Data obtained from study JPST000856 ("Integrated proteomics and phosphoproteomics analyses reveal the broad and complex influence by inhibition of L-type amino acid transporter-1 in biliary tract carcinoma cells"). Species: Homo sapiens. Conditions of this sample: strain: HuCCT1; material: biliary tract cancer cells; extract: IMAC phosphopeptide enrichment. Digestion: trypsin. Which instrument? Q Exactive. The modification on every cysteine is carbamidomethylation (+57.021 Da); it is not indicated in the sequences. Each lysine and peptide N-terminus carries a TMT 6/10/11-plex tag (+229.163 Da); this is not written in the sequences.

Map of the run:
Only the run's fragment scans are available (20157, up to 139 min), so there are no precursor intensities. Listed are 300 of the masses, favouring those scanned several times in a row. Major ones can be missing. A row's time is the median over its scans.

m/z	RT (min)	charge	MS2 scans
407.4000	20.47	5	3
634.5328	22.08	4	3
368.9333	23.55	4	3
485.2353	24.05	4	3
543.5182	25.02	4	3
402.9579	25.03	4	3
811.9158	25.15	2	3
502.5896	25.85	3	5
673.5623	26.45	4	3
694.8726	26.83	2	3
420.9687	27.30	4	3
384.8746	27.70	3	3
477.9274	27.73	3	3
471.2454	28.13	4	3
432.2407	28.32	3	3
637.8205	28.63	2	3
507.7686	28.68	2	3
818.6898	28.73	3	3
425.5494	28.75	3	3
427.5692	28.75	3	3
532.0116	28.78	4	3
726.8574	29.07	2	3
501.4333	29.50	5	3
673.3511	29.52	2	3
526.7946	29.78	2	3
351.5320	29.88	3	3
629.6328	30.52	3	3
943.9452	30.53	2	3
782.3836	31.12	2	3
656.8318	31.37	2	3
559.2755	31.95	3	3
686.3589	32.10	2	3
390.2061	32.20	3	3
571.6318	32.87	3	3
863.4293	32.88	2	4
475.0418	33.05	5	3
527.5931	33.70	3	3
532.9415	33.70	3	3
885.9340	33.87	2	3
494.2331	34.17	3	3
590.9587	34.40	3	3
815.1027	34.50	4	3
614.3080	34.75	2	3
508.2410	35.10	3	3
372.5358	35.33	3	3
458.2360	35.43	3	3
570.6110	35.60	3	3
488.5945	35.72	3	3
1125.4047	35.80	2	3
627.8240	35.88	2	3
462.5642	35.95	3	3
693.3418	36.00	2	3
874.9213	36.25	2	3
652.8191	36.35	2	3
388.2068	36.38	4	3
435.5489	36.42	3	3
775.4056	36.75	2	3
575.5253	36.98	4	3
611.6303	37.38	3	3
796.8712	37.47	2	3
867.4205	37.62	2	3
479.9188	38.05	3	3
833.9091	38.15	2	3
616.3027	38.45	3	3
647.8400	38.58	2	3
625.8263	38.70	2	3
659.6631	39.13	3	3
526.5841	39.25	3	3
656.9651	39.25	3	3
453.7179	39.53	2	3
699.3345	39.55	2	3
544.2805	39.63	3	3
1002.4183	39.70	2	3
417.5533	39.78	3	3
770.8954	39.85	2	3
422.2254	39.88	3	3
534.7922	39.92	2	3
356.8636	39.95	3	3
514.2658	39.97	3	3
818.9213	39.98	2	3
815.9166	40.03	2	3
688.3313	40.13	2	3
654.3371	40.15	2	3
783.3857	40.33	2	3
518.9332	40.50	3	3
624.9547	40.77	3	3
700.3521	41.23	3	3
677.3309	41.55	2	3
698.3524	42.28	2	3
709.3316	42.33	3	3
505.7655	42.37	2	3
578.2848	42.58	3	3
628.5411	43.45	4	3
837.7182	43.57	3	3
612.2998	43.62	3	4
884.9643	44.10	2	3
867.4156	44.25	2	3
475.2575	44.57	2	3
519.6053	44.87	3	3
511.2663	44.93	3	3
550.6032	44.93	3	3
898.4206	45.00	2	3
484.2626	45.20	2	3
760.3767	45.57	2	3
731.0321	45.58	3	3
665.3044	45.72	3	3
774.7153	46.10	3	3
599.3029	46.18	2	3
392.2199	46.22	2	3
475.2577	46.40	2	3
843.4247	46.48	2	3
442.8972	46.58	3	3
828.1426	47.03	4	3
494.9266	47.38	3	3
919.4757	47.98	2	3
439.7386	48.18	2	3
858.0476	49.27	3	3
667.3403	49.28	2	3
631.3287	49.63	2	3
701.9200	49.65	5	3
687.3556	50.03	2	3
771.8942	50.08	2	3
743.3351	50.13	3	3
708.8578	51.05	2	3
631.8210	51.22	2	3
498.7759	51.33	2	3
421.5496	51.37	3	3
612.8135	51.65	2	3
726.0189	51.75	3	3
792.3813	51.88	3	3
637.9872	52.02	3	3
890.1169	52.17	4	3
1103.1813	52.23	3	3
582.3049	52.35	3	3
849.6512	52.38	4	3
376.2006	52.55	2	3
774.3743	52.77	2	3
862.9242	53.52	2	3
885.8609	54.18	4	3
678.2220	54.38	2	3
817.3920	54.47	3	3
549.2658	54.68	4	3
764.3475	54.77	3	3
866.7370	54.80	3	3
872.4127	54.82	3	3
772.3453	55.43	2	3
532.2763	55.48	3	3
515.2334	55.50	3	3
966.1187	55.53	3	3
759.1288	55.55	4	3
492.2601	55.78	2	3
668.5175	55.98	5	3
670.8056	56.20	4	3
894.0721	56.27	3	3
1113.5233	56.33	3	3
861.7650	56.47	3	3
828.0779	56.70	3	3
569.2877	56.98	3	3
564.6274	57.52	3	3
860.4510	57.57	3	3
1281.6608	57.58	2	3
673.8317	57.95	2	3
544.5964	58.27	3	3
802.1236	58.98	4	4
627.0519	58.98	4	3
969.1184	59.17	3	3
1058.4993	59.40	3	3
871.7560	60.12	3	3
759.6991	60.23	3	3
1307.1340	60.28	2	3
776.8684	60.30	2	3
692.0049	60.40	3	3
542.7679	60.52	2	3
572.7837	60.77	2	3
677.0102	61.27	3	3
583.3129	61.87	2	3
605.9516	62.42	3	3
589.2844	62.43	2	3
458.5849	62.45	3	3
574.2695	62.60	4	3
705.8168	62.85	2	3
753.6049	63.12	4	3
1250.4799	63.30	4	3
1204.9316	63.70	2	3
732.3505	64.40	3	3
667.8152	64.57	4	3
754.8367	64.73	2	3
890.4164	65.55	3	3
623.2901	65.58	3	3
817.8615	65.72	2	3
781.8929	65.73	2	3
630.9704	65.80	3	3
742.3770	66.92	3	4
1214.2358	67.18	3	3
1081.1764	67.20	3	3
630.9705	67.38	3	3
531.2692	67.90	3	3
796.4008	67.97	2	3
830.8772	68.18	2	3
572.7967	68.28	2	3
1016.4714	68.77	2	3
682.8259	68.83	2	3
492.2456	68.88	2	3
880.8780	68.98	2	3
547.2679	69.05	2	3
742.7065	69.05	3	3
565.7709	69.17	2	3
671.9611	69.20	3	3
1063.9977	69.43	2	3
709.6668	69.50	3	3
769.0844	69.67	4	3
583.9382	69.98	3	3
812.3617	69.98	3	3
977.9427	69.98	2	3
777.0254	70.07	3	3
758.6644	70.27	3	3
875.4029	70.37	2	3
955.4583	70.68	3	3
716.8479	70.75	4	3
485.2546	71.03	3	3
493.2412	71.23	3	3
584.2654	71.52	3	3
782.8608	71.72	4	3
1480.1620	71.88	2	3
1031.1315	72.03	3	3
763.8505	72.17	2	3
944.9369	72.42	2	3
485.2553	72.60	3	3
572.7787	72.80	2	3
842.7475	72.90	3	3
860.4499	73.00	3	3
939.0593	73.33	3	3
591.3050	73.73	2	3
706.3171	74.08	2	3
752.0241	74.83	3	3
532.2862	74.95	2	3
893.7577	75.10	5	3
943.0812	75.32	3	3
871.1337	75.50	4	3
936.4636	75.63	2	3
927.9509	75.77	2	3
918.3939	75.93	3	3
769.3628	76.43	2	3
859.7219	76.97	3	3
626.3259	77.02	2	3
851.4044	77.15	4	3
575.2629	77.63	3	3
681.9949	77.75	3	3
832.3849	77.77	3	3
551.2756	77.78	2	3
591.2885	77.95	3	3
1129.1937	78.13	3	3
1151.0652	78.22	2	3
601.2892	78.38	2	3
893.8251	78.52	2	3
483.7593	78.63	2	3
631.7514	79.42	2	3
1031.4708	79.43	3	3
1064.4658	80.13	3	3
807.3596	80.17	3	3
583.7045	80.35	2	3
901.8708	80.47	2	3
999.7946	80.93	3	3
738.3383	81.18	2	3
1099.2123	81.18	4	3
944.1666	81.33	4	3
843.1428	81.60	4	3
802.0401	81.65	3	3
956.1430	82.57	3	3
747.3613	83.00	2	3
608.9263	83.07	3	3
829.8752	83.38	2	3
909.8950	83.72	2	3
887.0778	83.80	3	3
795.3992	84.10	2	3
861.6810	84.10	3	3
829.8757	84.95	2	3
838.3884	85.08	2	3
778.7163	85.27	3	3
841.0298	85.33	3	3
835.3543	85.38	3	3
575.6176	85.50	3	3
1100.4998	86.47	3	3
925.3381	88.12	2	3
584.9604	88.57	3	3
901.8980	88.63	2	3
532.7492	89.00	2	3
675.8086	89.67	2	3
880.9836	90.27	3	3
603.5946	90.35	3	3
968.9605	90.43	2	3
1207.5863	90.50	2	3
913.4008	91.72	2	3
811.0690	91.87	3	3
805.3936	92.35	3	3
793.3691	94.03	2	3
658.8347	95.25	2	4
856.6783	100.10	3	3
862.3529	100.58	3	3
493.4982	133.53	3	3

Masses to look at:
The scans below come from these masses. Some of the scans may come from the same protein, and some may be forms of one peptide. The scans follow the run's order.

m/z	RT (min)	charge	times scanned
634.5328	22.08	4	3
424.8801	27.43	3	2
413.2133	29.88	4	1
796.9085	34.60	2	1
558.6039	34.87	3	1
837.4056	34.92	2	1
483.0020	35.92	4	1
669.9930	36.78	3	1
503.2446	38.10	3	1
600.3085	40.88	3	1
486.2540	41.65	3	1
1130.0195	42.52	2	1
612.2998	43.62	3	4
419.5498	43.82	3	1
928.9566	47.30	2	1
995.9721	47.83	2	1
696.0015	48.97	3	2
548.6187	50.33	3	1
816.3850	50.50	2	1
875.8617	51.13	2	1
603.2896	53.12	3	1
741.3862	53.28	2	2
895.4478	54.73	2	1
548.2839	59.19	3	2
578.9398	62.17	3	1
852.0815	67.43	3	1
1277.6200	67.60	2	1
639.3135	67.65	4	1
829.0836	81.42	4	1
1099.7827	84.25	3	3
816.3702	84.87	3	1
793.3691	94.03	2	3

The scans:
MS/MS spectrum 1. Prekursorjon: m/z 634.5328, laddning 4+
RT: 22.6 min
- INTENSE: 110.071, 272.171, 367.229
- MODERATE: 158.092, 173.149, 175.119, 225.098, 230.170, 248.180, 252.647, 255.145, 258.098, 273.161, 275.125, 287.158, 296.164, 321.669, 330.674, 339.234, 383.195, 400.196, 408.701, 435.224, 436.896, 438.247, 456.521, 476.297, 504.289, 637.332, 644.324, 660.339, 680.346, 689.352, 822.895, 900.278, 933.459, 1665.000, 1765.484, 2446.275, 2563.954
Peak annotations:
y1	175.119
y2	272.171
b1	367.229
b2	504.289
b2 2+	252.647
b3 2+	296.164
y1-NH3	158.092
y2-NH3	255.145
y4-H3PO4	438.247
y13-H3PO4 2+	689.352
b3-H2O 2+	287.158
b4-H3PO4	660.339
b4-H3PO4 2+	330.674
a1	339.234
a2	476.297
HS internal	225.098
imm. H	110.071
tag ion	230.170
Best match: HHSS(ph)SSQSGSSIQRHSPS(ph)PR
Certainty: speculative, 35%
Other possibilities: HHSSSS(ph)QSGSSIQRHSPS(ph)PR, speculative, 25%; HHSSSSQSGSSIQRHS(ph)PS(ph)PR, speculative, 10%; HHS(ph)SSSQSGSSIQRHSPS(ph)PR, speculative, 5%; something else, speculative, 25%

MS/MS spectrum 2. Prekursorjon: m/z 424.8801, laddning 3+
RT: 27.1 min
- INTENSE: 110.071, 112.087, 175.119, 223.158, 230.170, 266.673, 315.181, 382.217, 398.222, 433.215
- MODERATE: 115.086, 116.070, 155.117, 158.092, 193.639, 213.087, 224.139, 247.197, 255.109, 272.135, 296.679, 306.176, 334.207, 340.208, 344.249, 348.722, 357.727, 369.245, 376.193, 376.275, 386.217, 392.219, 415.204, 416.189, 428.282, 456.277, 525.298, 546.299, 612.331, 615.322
Peak annotations:
y1	175.119
y3	376.193
y4	433.215
y5	546.299
b1 2+	193.639
y1-NH3	158.092
y2-NH3	272.135
y4-H2O	415.204
y4-NH3	416.189
y6-H3PO4	615.322
b2-NH3	456.277
b4-H3PO4 2+	315.181
prec-H3PO4 3+	392.219
imm. R-NH3	112.087
tag ion	230.170
Best match: RSSS(ph)LGSNR
Certainty: fair, 70%
Other possibilities: RSS(ph)SLGSNR, speculative, 20%; RS(ph)SSLGSNR, speculative, 10%

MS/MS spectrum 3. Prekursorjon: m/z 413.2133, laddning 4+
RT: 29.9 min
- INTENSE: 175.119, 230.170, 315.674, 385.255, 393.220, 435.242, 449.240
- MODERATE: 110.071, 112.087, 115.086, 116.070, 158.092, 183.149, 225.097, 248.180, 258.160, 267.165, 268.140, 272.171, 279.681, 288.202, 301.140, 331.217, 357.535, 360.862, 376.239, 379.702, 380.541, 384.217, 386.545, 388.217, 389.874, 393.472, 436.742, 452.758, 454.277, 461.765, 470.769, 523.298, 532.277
Peak annotations:
y1	175.119
y2	288.202
y3	385.255
b2 2+	258.160
b3 2+	315.674
b4 2+	379.702
y1-NH3	158.092
y4-H3PO4	454.277
y8-H3PO4 2+	461.765
b5-NH3 2+	449.240
a1	331.217
imm. R-NH3	112.087
tag ion	230.170
Best match: ERDQRPSS(ph)PIR
Certainty: good, 95%
Other possibilities: none

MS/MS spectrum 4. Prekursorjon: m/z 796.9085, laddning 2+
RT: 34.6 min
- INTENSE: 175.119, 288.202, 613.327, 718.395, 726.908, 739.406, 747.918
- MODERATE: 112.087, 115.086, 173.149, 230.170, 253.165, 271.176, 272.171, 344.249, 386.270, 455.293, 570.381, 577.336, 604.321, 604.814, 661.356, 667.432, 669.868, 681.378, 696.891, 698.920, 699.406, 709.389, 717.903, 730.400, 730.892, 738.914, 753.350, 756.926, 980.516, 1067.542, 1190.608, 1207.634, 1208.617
Peak annotations:
y1	175.119
y2	288.202
b1	386.270
b8	1190.608
y2-NH3	271.176
b2-H3PO4	455.293
b4-H3PO4	681.378
b9-H3PO4	1207.634
b9-H3PO4 2+	604.321
prec-H3PO4 2+	747.918
imm. R-NH3	112.087
tag ion	230.170
Best match: RS(ph)PERPTGDLR
Certainty: fair, 70%
Other possibilities: RSPERPT(ph)GDLR, speculative, 30%

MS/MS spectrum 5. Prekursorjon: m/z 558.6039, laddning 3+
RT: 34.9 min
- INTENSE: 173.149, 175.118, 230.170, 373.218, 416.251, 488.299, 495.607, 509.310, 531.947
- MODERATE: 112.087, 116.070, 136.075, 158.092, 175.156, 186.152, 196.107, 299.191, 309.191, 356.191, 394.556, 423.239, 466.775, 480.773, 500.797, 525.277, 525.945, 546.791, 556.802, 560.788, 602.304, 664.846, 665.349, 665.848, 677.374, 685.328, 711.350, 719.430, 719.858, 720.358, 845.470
Peak annotations:
y1	175.118
y3	373.218
b3 2+	416.251
b4 2+	480.773
b5 2+	560.788
y1-NH3	158.092
y3-NH3	356.191
b6-H3PO4 2+	602.304
prec-H3PO4 3+	525.945
imm. R-NH3	112.087
tag ion	230.170
Best match: EKDECT(ph)PTR
Certainty: firm, 98%
Other possibilities: none

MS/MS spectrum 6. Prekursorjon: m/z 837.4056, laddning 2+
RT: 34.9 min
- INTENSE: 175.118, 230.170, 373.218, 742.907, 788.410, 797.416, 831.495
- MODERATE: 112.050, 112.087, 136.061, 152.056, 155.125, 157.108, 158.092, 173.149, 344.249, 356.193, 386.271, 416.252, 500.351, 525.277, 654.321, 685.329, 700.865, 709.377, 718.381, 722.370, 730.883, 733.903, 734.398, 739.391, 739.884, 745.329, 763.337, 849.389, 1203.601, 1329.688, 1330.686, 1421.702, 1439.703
Peak annotations:
y1	175.118
y3	373.218
b3	831.495
y1-H2O	157.108
y1-NH3	158.092
y3-NH3	356.193
y6-H3PO4	745.329
b6-H3PO4	1203.601
prec-H3PO4 2+	788.410
imm. R-NH3	112.087
tag ion	230.170
Best match: EKDECT(ph)PTR
Certainty: good, 90%
Other possibilities: none

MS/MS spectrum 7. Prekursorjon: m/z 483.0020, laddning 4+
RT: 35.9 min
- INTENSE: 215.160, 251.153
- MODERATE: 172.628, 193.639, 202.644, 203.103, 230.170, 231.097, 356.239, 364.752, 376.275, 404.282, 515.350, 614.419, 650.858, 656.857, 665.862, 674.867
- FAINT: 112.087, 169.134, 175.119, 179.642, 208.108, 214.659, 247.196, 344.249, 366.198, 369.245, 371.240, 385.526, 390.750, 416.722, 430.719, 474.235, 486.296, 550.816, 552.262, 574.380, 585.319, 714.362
Peak annotations:
y1	376.275
y4 2+	364.752
b1 2+	193.639
y2-NH3	515.350
y3-NH3	614.419
y4-NH3 2+	356.239
y7-H3PO4 2+	486.296
y8-H3PO4 2+	550.816
y10-H3PO4 2+	665.862
imm. R-NH3	112.087
tag ion	230.170
Best match: RNTEESSS(ph)PVRK as its M+1 isotope
Certainty: speculative, 35%
Other possibilities: RNTEESS(ph)SPVRK as its M+1 isotope, speculative, 10%; RNTEES(ph)SSPVRK as its M+1 isotope, speculative, 10%; something else, tentative, 45%

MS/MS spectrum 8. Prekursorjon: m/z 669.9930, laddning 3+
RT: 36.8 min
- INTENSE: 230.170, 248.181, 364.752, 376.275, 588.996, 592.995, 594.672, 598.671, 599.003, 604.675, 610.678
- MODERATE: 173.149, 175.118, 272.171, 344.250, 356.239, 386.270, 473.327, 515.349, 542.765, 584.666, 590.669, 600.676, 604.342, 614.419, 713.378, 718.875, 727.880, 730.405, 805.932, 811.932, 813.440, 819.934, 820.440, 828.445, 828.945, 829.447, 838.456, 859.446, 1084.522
Peak annotations:
y1	376.275
y4 2+	364.752
b1	386.270
b4	730.405
b5	859.446
y2-NH3	515.349
y3-NH3	614.419
y4-NH3 2+	356.239
b4-NH3	713.378
tag ion	230.170
Best match: RNTEES(ph)SS(ph)PVRK
Certainty: tentative, 45%
Other possibilities: RNTEESS(ph)S(ph)PVRK, speculative, 30%; RNTEES(ph)S(ph)SPVRK, speculative, 10%

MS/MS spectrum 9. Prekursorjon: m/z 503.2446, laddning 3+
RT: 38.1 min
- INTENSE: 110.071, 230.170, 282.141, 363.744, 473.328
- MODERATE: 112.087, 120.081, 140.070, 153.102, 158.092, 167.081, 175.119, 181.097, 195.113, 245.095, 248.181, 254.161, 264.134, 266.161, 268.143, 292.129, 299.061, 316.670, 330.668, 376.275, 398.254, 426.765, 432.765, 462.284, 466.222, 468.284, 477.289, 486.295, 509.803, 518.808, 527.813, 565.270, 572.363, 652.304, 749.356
Peak annotations: none
Best match: unidentified

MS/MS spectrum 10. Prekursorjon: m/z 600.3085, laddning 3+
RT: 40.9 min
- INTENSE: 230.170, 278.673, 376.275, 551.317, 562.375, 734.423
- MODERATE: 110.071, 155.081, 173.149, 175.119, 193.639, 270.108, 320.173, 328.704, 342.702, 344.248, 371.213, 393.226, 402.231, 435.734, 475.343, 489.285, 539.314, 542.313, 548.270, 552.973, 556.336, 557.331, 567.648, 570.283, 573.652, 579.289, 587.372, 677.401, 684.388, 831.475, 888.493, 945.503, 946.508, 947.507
Peak annotations:
y1	376.275
y2	475.343
y3	562.375
y4	677.401
y5	734.423
y6	831.475
y7	888.493
b1 2+	193.639
b3-H3PO4	556.336
b3-H3PO4 2+	278.673
b4-H3PO4 2+	342.702
b6-H3PO4 2+	435.734
b9-H3PO4 2+	570.283
prec-H3PO4 3+	567.648
GP internal	155.081
PGD internal	270.108
tag ion	230.170
Best match: RTS(ph)QEGPGDSVK
Certainty: good, 85%
Other possibilities: RT(ph)SQEGPGDSVK, speculative, 10%

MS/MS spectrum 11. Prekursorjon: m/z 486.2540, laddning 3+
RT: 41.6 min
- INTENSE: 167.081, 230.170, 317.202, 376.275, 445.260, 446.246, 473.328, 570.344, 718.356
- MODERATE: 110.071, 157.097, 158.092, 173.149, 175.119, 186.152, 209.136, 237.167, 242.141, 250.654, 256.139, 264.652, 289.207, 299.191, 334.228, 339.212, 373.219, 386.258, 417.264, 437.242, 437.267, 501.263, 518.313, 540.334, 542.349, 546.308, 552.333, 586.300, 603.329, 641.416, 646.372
Peak annotations:
y1	376.275
y2	473.328
y2 2+	237.167
b1	317.202
b2	445.260
b3	546.308
b4	603.329
b5	718.356
y3-H3PO4	542.349
y4-H3PO4	641.416
b4-NH3	586.300
a1	289.207
a2	417.264
a3	518.313
tag ion	230.170
Best match: SQTGDVS(ph)PK
Certainty: firm, 99%
Other possibilities: none

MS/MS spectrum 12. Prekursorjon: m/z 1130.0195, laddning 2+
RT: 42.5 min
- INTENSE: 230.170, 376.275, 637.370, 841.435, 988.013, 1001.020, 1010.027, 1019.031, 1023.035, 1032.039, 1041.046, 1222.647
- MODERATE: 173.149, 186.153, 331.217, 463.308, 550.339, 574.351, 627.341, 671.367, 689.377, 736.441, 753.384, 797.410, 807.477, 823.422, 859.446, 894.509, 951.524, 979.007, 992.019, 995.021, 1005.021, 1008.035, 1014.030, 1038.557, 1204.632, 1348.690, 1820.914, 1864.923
Peak annotations:
y1	376.275
y2	463.308
y3	550.339
y4	637.370
y5	736.441
y6	807.477
y7	894.509
y8	951.524
y9	1038.557
y11	1222.647
b1	331.217
b3	574.351
b4	689.377
y11-H2O	1204.632
b4-H2O	671.367
tag ion	230.170
Best match: TSRDT(ph)S(ph)PSSGSAVSSSK
Certainty: fair, 70%
Other possibilities: TSRDTS(ph)PS(ph)SGSAVSSSK, speculative, 15%; TSRDT(ph)SPS(ph)SGSAVSSSK, speculative, 10%

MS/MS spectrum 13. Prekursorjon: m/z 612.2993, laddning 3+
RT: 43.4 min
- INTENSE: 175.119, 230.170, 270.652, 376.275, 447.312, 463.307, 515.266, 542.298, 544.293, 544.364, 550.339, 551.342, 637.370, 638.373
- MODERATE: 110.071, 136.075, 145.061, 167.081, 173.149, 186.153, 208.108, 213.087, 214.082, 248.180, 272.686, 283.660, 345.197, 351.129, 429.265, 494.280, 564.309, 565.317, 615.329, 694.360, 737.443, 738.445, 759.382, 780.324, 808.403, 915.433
Peak annotations:
y1	376.275
y2	463.307
y3	550.339
y4	637.370
b1	345.197
b3-H3PO4	515.266
tag ion	230.170
Best match: DTS(ph)PSSGSAVSSSK
Certainty: fair, 70%
Other possibilities: DT(ph)SPSSGSAVSSSK, speculative, 10%; DTSPS(ph)SGSAVSSSK, speculative, 5%; something else, speculative, 15%

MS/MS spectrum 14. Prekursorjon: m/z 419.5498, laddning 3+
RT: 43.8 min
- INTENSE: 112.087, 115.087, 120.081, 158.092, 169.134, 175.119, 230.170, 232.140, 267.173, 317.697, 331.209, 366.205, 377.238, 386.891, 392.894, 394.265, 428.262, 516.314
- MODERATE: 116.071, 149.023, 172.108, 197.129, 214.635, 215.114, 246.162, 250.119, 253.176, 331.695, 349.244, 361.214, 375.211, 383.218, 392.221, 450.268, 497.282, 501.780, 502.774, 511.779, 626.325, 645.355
Peak annotations:
y1	175.119
y2	232.140
y3	331.209
y4	428.262
y4 2+	214.635
b1	377.238
b2 2+	267.173
b3 2+	331.695
y1-NH3	158.092
y2-NH3	215.114
y5-H3PO4	497.282
y6-H3PO4	626.325
b2-NH3	516.314
b3-NH3	645.355
b4-H3PO4 2+	366.205
a1	349.244
prec-H3PO4 3+	386.891
PV-CO internal	169.134
PV internal	197.129
imm. R-NH3	112.087
imm. F	120.081
tag ion	230.170
Best match: FRES(ph)PVGR
Certainty: firm, 99%
Other possibilities: none

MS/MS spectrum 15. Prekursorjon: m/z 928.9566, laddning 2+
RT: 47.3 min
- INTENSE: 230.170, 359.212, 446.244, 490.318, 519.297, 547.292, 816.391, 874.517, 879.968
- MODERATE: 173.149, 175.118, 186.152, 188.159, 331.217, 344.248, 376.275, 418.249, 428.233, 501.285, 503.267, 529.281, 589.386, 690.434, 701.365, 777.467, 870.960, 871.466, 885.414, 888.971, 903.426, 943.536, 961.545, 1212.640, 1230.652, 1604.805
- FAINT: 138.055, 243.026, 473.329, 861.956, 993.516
Peak annotations:
y1	376.275
y2	490.318
y3	589.386
y4	690.434
y5	777.467
y6	874.517
b1	359.212
b2	446.244
b3	547.292
b5	701.365
b6	816.391
y7-H3PO4	943.536
y10-H3PO4	1212.640
b2-H2O	428.233
b3-H2O	529.281
b7-H3PO4	885.414
a1	331.217
a2	418.249
a3	519.297
prec-H3PO4 2+	879.968
tag ion	230.170
Best match: ESTPGDS(ph)PSTVNK
Certainty: firm, 99%
Other possibilities: none

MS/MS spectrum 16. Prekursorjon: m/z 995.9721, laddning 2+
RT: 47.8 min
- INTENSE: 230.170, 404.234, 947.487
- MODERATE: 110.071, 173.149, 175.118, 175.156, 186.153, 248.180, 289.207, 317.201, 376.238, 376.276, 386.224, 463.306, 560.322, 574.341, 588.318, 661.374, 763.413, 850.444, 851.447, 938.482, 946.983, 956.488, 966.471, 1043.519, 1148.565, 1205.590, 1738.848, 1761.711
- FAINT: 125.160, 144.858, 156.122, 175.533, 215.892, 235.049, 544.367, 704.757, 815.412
Peak annotations:
y1	376.276
y2	463.306
y5	763.413
y6	850.444
b1	317.201
b2	404.234
b4	588.318
y3-H2O	574.341
y9-NH3	1148.565
y10-NH3	1205.590
b2-H2O	386.224
b7-H3PO4	815.412
b9-H3PO4	1043.519
a1	289.207
a2	376.238
a4	560.322
prec-H3PO4 2+	946.983
tag ion	230.170
y6 isotope	851.447
Best match: SSPST(ph)GSLDSGNESK
Certainty: tentative, 60%
Other possibilities: SSPSTGS(ph)LDSGNESK, speculative, 35%

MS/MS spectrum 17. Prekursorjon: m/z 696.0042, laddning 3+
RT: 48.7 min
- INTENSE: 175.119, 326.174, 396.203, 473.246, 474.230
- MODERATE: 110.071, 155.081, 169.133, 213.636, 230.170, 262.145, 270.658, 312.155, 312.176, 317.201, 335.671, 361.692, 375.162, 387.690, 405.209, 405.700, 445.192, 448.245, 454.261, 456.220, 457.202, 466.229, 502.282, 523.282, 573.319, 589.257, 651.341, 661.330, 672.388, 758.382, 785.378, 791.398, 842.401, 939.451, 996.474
Peak annotations:
y1	175.119
y4	473.246
b1	317.201
b2	454.261
b4 2+	375.162
y4-NH3	456.220
b3-H3PO4	523.282
b3-H3PO4 2+	262.145
b4-H3PO4	651.341
b4-H3PO4 2+	326.174
b5-H3PO4 2+	361.692
b6-H3PO4 2+	405.209
b6-H2O 2+	445.192
GP internal	155.081
PVD internal	312.155
PGPVD internal	466.229
imm. H	110.071
tag ion	230.170
Best match: SHS(ph)QASLAGPGPVDPSNR
Certainty: good, 90%
Other possibilities: none

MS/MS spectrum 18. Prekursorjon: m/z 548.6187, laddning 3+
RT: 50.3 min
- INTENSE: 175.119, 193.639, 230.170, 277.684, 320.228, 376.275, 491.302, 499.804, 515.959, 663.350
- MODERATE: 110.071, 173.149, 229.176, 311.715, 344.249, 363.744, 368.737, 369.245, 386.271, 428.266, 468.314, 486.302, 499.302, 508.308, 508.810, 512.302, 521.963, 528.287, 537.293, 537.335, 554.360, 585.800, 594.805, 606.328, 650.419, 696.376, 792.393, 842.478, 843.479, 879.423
Peak annotations:
y1	376.275
y2	491.302
y3	606.328
y4	663.350
y5	792.393
y6	879.423
b1	386.271
b1 2+	193.639
b2-NH3	468.314
b3-H3PO4	554.360
b3-H3PO4 2+	277.684
b8-H3PO4 2+	528.287
b9-H3PO4 2+	585.800
prec-H3PO4 3+	515.959
tag ion	230.170
Best match: RVS(ph)ISEGDDK
Certainty: firm, 99%
Other possibilities: none

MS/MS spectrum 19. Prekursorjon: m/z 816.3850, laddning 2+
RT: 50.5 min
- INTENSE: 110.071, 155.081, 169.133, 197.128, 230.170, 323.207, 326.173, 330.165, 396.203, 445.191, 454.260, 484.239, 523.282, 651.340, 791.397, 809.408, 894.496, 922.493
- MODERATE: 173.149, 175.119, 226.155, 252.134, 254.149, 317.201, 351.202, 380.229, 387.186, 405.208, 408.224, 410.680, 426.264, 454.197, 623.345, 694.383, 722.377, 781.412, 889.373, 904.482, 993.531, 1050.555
Peak annotations:
y3	330.165
y4	387.186
y5	484.239
b1	317.201
b2	454.260
b3-H3PO4	523.282
b4-H3PO4	651.340
b5-H3PO4	722.377
b6-H3PO4	809.408
b6-H2O	889.373
b7-H3PO4	922.493
b8-H3PO4	993.531
b9-H3PO4	1050.555
a2	426.264
PGP internal	252.134
GPV internal	254.149
PGPV internal	351.202
imm. H	110.071
tag ion	230.170
Best match: SHS(ph)QASLAGPGPVD
Certainty: firm, 99%
Other possibilities: none

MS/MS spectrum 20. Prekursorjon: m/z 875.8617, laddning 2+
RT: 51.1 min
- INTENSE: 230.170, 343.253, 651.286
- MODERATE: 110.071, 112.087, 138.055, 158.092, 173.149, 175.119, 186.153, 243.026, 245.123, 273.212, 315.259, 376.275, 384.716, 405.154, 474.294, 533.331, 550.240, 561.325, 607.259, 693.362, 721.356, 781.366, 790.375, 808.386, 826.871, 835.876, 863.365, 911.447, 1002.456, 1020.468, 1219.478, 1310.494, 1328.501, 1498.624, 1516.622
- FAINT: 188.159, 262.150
Peak annotations:
y1	175.119
y2	262.150
y4	550.240
y5	651.286
y7	863.365
b1	343.253
b2	474.294
b3	561.325
b4	721.356
y1-NH3	158.092
y2-NH3	245.123
y3-NH3	405.154
y11-H3PO4	1310.494
b5-H3PO4	790.375
b7-H3PO4	1002.456
a1	315.259
a3	533.331
a4	693.362
prec-H3PO4 2+	826.871
imm. R-NH3	112.087
tag ion	230.170
Best match: IMSCS(ph)PDTQCSR
Certainty: firm, 99%
Other possibilities: none

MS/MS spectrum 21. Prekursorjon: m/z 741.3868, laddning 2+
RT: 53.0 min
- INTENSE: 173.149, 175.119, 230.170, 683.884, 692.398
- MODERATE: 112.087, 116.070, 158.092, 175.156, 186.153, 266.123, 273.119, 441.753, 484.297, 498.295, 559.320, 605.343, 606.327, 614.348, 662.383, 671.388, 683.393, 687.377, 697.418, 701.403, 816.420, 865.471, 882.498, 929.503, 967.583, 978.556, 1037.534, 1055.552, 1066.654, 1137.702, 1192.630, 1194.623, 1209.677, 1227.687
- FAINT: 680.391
Peak annotations:
y1	175.119
y5	559.320
y6	687.377
y7	816.420
y8	929.503
b8	1192.630
y1-NH3	158.092
y2-NH3	273.119
b4-H3PO4	697.418
b6-H3PO4	882.498
b6-H3PO4 2+	441.753
b7-H3PO4 2+	498.295
b9-H3PO4	1209.677
b9-H3PO4 2+	605.343
prec-H3PO4 2+	692.398
imm. R-NH3	112.087
tag ion	230.170
Best match: S(ph)RIEQGIVDR
Certainty: firm, 99%
Other possibilities: none

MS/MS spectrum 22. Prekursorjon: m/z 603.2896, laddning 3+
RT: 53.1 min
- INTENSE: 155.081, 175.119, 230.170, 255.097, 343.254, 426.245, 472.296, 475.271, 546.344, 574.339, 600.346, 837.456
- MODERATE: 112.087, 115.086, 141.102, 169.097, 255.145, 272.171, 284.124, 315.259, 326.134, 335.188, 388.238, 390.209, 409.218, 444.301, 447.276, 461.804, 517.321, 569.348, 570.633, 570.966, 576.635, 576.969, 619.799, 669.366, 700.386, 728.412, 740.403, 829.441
Peak annotations:
y1	175.119
y2	272.171
y4	426.245
b1	343.254
b2	472.296
b3	569.348
b4	700.386
y2-NH3	255.145
y4-NH3	409.218
y11-H3PO4 2+	619.799
a1	315.259
a2	444.301
prec-H3PO4 3+	570.633
imm. R-NH3	112.087
tag ion	230.170
prec-H3PO4 3+ isotope	570.966
Best match: LEPMETERS(ph)PGPR
Certainty: good, 90%
Other possibilities: LEPMET(ph)ERSPGPR, speculative, 10%

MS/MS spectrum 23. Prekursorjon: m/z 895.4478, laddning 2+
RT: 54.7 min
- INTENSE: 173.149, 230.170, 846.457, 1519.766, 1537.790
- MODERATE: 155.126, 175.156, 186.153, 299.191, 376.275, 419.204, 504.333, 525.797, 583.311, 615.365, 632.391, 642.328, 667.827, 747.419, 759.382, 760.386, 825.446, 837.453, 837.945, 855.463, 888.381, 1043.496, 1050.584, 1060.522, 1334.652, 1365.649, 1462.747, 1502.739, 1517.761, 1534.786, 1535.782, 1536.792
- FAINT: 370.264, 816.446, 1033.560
Peak annotations:
y1	376.275
y2	504.333
y3	632.391
y4	747.419
y6	1050.584
y6 2+	525.797
y7 2+	583.311
y3-NH3	615.365
y6-NH3	1033.560
b4-H3PO4	642.328
b7-H3PO4	1060.522
prec-H3PO4 2+	846.457
DRF internal	419.204
tag ion	230.170
Best match: S(ph)VEDRFDQQK
Certainty: firm, 99%
Other possibilities: none

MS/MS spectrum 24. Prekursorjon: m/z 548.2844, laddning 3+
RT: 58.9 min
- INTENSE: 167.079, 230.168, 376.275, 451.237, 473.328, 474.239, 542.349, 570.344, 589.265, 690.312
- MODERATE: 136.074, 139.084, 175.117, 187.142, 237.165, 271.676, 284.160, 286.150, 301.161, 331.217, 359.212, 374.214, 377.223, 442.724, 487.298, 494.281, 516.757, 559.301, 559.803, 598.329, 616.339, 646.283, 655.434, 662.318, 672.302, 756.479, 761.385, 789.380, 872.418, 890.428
Peak annotations:
y1	376.275
y2	473.328
y2 2+	237.165
b1	359.212
b2	474.239
b3	589.265
b4	690.312
b5	789.380
y3-H2O	542.349
y3-H2O 2+	271.676
y4-H2O	655.434
y5-H3PO4	756.479
b4-H2O	672.302
b6-H3PO4	872.418
a1	331.217
a4	662.318
a5	761.385
tag ion	230.168
Best match: EN(deam)DTVT(ph)ISPK
Certainty: tentative, 40%
Other possibilities: something else, tentative, 60%

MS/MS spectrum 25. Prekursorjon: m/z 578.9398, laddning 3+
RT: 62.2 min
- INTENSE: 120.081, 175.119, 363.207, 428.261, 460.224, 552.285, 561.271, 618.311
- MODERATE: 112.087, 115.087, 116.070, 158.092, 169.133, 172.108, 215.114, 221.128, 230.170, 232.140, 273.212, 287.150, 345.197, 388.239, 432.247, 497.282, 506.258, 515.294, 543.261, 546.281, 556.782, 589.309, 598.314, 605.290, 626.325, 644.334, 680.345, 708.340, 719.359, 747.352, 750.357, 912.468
Relative to scan 14, this peptide measures about 478.17 Da heavier. The peaks in common include that scan's y1, y2 and y4.
Peak annotations:
y1	175.119
y2	232.140
y4	428.261
y5	515.294
y6	644.334
b1	345.197
b2	460.224
y1-NH3	158.092
y2-NH3	215.114
y5-H2O	497.282
y6-H2O	626.325
y10-H3PO4 2+	589.309
b3-H3PO4	543.261
b8-H3PO4 2+	605.290
prec-H3PO4 3+	546.281
imm. R-NH3	112.087
imm. F	120.081
tag ion	230.170
Best match: DN(deam)T(ph)FFRESPVGR
Certainty: good, 90%
Other possibilities: none

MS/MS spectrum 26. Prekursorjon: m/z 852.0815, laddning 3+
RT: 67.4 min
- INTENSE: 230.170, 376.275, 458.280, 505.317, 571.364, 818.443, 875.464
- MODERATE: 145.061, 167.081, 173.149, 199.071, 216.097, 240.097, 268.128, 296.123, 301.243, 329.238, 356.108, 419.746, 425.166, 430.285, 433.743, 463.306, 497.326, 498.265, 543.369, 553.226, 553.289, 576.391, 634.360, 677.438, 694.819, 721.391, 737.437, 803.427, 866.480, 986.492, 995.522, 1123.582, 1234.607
Peak annotations:
y1	376.275
y2	505.317
y3	634.360
y4	721.391
y5	818.443
y6	875.464
y10	1234.607
b1	329.238
b2	458.280
b3	571.364
y7-NH3	986.492
b5-H3PO4	737.437
b6-H3PO4	866.480
b7-H3PO4	995.522
b8-H3PO4	1123.582
a1	301.243
a2	430.285
a3	543.369
SG internal	145.061
SQ internal	216.097
tag ion	230.170
Best match: VELPS(ph)EEQVSGSQGPSEEK
Certainty: firm, 99%
Other possibilities: none

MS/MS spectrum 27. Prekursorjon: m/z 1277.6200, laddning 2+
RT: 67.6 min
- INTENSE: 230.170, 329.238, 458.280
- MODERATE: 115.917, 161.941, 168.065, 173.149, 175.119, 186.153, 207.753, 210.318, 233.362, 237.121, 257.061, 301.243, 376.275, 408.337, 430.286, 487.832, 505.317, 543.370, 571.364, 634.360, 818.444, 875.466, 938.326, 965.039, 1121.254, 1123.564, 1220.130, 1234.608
The same neutral mass as scan 26, at another charge and at about the same time. The peaks in common include that scan's b2, b3, y1, y2, y3, y5, y6 and y10.
Peak annotations:
y1	376.275
y2	505.317
y3	634.360
y5	818.444
y6	875.466
y10	1234.608
b1	329.238
b2	458.280
b3	571.364
a1	301.243
a2	430.286
a3	543.370
tag ion	230.170
Best match: VELPS(ph)EEQVSGSQGPSEEK
Certainty: firm, 98%
Other possibilities: none

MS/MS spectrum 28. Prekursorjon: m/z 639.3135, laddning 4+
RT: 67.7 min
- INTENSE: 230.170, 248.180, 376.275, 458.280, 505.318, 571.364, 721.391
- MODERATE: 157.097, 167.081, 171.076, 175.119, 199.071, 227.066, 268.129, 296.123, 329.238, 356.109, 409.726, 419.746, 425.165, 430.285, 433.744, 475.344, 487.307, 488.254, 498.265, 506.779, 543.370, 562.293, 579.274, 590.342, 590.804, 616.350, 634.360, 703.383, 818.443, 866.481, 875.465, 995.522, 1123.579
Same neutral mass as scan 27, in a different charge state and at about the same time. Shared peaks include scan 27's b1, b2, b3, y1, y2, y3, y5 and y6.
Peak annotations:
y1	376.275
y2	505.318
y3	634.360
y4	721.391
y5	818.443
y5 2+	409.726
y6	875.465
b1	329.238
b2	458.280
b3	571.364
y2-H2O	487.307
y3-H2O	616.350
y4-H2O	703.383
b6-H3PO4	866.481
b7-H3PO4	995.522
b8-H3PO4	1123.579
a2	430.285
a3	543.370
tag ion	230.170
Best match: VELPS(ph)EEQVSGSQGPSEEK
Certainty: firm, 99%
Other possibilities: none

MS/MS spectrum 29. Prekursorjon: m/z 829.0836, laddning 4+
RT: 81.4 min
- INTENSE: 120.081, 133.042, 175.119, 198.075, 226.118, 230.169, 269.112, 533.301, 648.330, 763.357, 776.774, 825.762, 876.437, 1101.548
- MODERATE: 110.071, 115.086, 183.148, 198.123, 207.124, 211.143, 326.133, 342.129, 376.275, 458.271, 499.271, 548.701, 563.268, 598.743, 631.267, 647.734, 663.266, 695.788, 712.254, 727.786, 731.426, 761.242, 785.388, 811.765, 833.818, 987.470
Peak annotations:
y1	175.119
y5	533.301
y6	648.330
y7	763.357
y8	876.437
y10	1101.548
b3	563.268
b7 2+	548.701
b10 2+	761.242
b11 2+	825.762
y9-NH3	987.470
b3-CH4SO	499.271
b9-H3PO4 2+	647.734
b10-H3PO4 2+	712.254
b11-H3PO4 2+	776.774
PQ-CO internal	198.123
PQ internal	226.118
imm. H	110.071
imm. F	120.081
imm. C(cam)	133.042
tag ion	230.169
Best match: AM(ox)DNHS(ph)DS(ph)EEELAAFCPQLDDSTVAR
Certainty: good, 90%
Other possibilities: none

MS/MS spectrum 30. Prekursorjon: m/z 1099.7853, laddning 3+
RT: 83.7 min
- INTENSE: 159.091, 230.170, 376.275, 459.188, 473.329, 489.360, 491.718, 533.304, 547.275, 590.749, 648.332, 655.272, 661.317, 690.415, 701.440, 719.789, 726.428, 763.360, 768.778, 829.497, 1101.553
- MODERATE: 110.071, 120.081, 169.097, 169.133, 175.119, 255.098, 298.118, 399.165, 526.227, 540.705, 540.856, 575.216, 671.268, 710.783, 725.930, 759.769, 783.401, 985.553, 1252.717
Relative to scan 29, this peptide measures about 15.97 Da lighter. The peaks in common include that scan's y1, y5, y6, y7 and y10. Moved by the same mass, divided by the ion's charge: scan 29's b7 2+ to 540.705.
Peak annotations:
y1	175.119
y5	533.304
y6	648.332
y7	763.360
y10	1101.553
b3	547.275
b4	661.317
b7 2+	540.705
b7-H3PO4 2+	491.718
b8-H3PO4 2+	575.216
b11-H3PO4 2+	768.778
imm. H	110.071
imm. F	120.081
tag ion	230.170
Best match: AMDNHS(ph)DS(ph)EEELAAFCPQLDDSTVAR
Certainty: good, 90%
Other possibilities: none

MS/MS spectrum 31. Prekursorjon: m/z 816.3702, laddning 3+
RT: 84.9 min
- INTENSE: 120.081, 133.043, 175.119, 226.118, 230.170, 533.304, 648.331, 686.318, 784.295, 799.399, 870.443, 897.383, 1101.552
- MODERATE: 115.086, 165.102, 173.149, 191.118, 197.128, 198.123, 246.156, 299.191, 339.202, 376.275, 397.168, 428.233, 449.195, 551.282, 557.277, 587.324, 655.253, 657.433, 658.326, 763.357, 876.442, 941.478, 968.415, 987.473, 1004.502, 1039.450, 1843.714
Relative to scan 30, the neutral mass is about 850.25 Da lighter. Recurring here: scan 30's y1, y5, y6, y7 and y10.
Peak annotations:
y1	175.119
y2	246.156
y5	533.304
y6	648.331
y7	763.357
y8	876.442
y9	1004.502
y10	1101.552
y10 2+	551.282
b1	397.168
b3	655.253
b4	784.295
b5	897.383
b6	968.415
b7	1039.450
y9-NH3	987.473
b2-H3PO4	428.233
b3-H3PO4	557.277
b4-H3PO4	686.318
b5-H3PO4	799.399
b6-H3PO4	870.443
b7-H3PO4	941.478
PQ-CO internal	198.123
PQ internal	226.118
PQL internal	339.202
imm. F	120.081
imm. C(cam)	133.043
tag ion	230.170
Best match: S(ph)EEELAAFCPQLDDSTVAR
Certainty: firm, 99%
Other possibilities: none

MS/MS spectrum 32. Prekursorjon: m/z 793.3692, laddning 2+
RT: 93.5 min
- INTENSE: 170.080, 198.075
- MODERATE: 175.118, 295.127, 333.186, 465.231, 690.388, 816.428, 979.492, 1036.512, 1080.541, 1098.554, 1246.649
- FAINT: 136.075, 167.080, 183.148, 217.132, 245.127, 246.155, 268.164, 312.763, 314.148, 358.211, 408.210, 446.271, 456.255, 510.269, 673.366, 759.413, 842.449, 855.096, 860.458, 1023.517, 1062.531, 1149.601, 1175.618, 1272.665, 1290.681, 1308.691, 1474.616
Peak annotations: none
Best match: no confident match

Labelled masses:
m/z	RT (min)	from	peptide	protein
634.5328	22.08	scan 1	HHSS(ph)SSQSGSSIQRHSPS(ph)PR (only a guess)	ZC3H13, if the peptide is right
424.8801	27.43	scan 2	RSSS(ph)LGSNR (site uncertain)	ZC3H13
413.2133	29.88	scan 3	ERDQRPSS(ph)PIR	ZC3H13
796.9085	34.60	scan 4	RS(ph)PERPTGDLR (site uncertain)	ZC3H13
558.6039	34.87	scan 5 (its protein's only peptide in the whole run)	EKDECT(ph)PTR	U2SURP (rests on one peptide)
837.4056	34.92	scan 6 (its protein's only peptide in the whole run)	EKDECT(ph)PTR	U2SURP (rests on one peptide)
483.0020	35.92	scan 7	RNTEESSS(ph)PVRK as its M+1 isotope (only a guess)	ZC3H13, if the peptide is right
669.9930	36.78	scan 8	RNTEES(ph)SS(ph)PVRK (site uncertain)	ZC3H13
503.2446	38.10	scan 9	unknown	-
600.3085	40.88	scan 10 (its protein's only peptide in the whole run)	RTS(ph)QEGPGDSVK (site uncertain)	KLC4 (rests on one peptide)
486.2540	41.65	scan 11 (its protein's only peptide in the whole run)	SQTGDVS(ph)PK	ASAP1 (rests on one peptide)
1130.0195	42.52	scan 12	TSRDT(ph)S(ph)PSSGSAVSSSK (site uncertain)	PPHLN1
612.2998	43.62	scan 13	DTS(ph)PSSGSAVSSSK (site uncertain)	PPHLN1
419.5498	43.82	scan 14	FRES(ph)PVGR	PPHLN1
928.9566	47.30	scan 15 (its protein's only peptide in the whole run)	ESTPGDS(ph)PSTVNK	UBAP2 (rests on one peptide)
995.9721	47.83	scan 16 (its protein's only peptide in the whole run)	SSPST(ph)GSLDSGNESK (site uncertain)	ACAP2 (rests on one peptide)
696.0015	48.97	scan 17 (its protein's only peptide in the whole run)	SHS(ph)QASLAGPGPVDPSNR	CGN (rests on one peptide)
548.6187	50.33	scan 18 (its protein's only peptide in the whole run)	RVS(ph)ISEGDDK	FBL (rests on one peptide)
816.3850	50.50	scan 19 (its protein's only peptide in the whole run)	SHS(ph)QASLAGPGPVD	CGN (rests on one peptide)
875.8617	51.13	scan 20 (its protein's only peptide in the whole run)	IMSCS(ph)PDTQCSR	UBE2O (rests on one peptide)
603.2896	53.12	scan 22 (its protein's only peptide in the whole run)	LEPMETERS(ph)PGPR (site uncertain)	ZNF263 (rests on one peptide)
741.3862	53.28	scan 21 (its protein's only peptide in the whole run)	S(ph)RIEQGIVDR	LRRC8A (rests on one peptide)
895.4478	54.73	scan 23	S(ph)VEDRFDQQK	DSP
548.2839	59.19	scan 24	EN(deam)DTVT(ph)ISPK (only a guess)	TCF20, if the peptide is right
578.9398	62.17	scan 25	DN(deam)T(ph)FFRESPVGR	PPHLN1
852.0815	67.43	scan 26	VELPS(ph)EEQVSGSQGPSEEK	AKAP12
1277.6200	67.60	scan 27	VELPS(ph)EEQVSGSQGPSEEK	AKAP12
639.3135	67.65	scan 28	VELPS(ph)EEQVSGSQGPSEEK	AKAP12
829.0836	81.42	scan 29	AM(ox)DNHS(ph)DS(ph)EEELAAFCPQLDDSTVAR	RETREG3
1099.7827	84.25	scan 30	AMDNHS(ph)DS(ph)EEELAAFCPQLDDSTVAR	RETREG3
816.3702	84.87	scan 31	S(ph)EEELAAFCPQLDDSTVAR	RETREG3
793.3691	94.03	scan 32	unknown	-

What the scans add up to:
- Scans 2, 3, 4 and 8: 4 peptides of Zinc finger CCCH domain-containing protein 13 (ZC3H13, Q5T200). These scans cover residues 76-86, 103-114, 636-646 and 1188-1196 of its 1668 residues. Scans 1 and 7 may belong here too.
- Scans 12, 13, 14 and 25: 4 peptides of Periphilin-1 (PPHLN1, Q8NEY8). These scans cover residues 126-137 and 200-216 of its 458 residues.
- Scans 17 and 19: 2 peptides of Cingulin (CGN, Q9P2M7). These scans cover residues 135-152 of its 1203 residues.
- Scans 29, 30 and 31: 2 peptides of Reticulophagy regulator 3 (RETREG3, Q86VR2). These scans cover residues 253-278 of its 466 residues.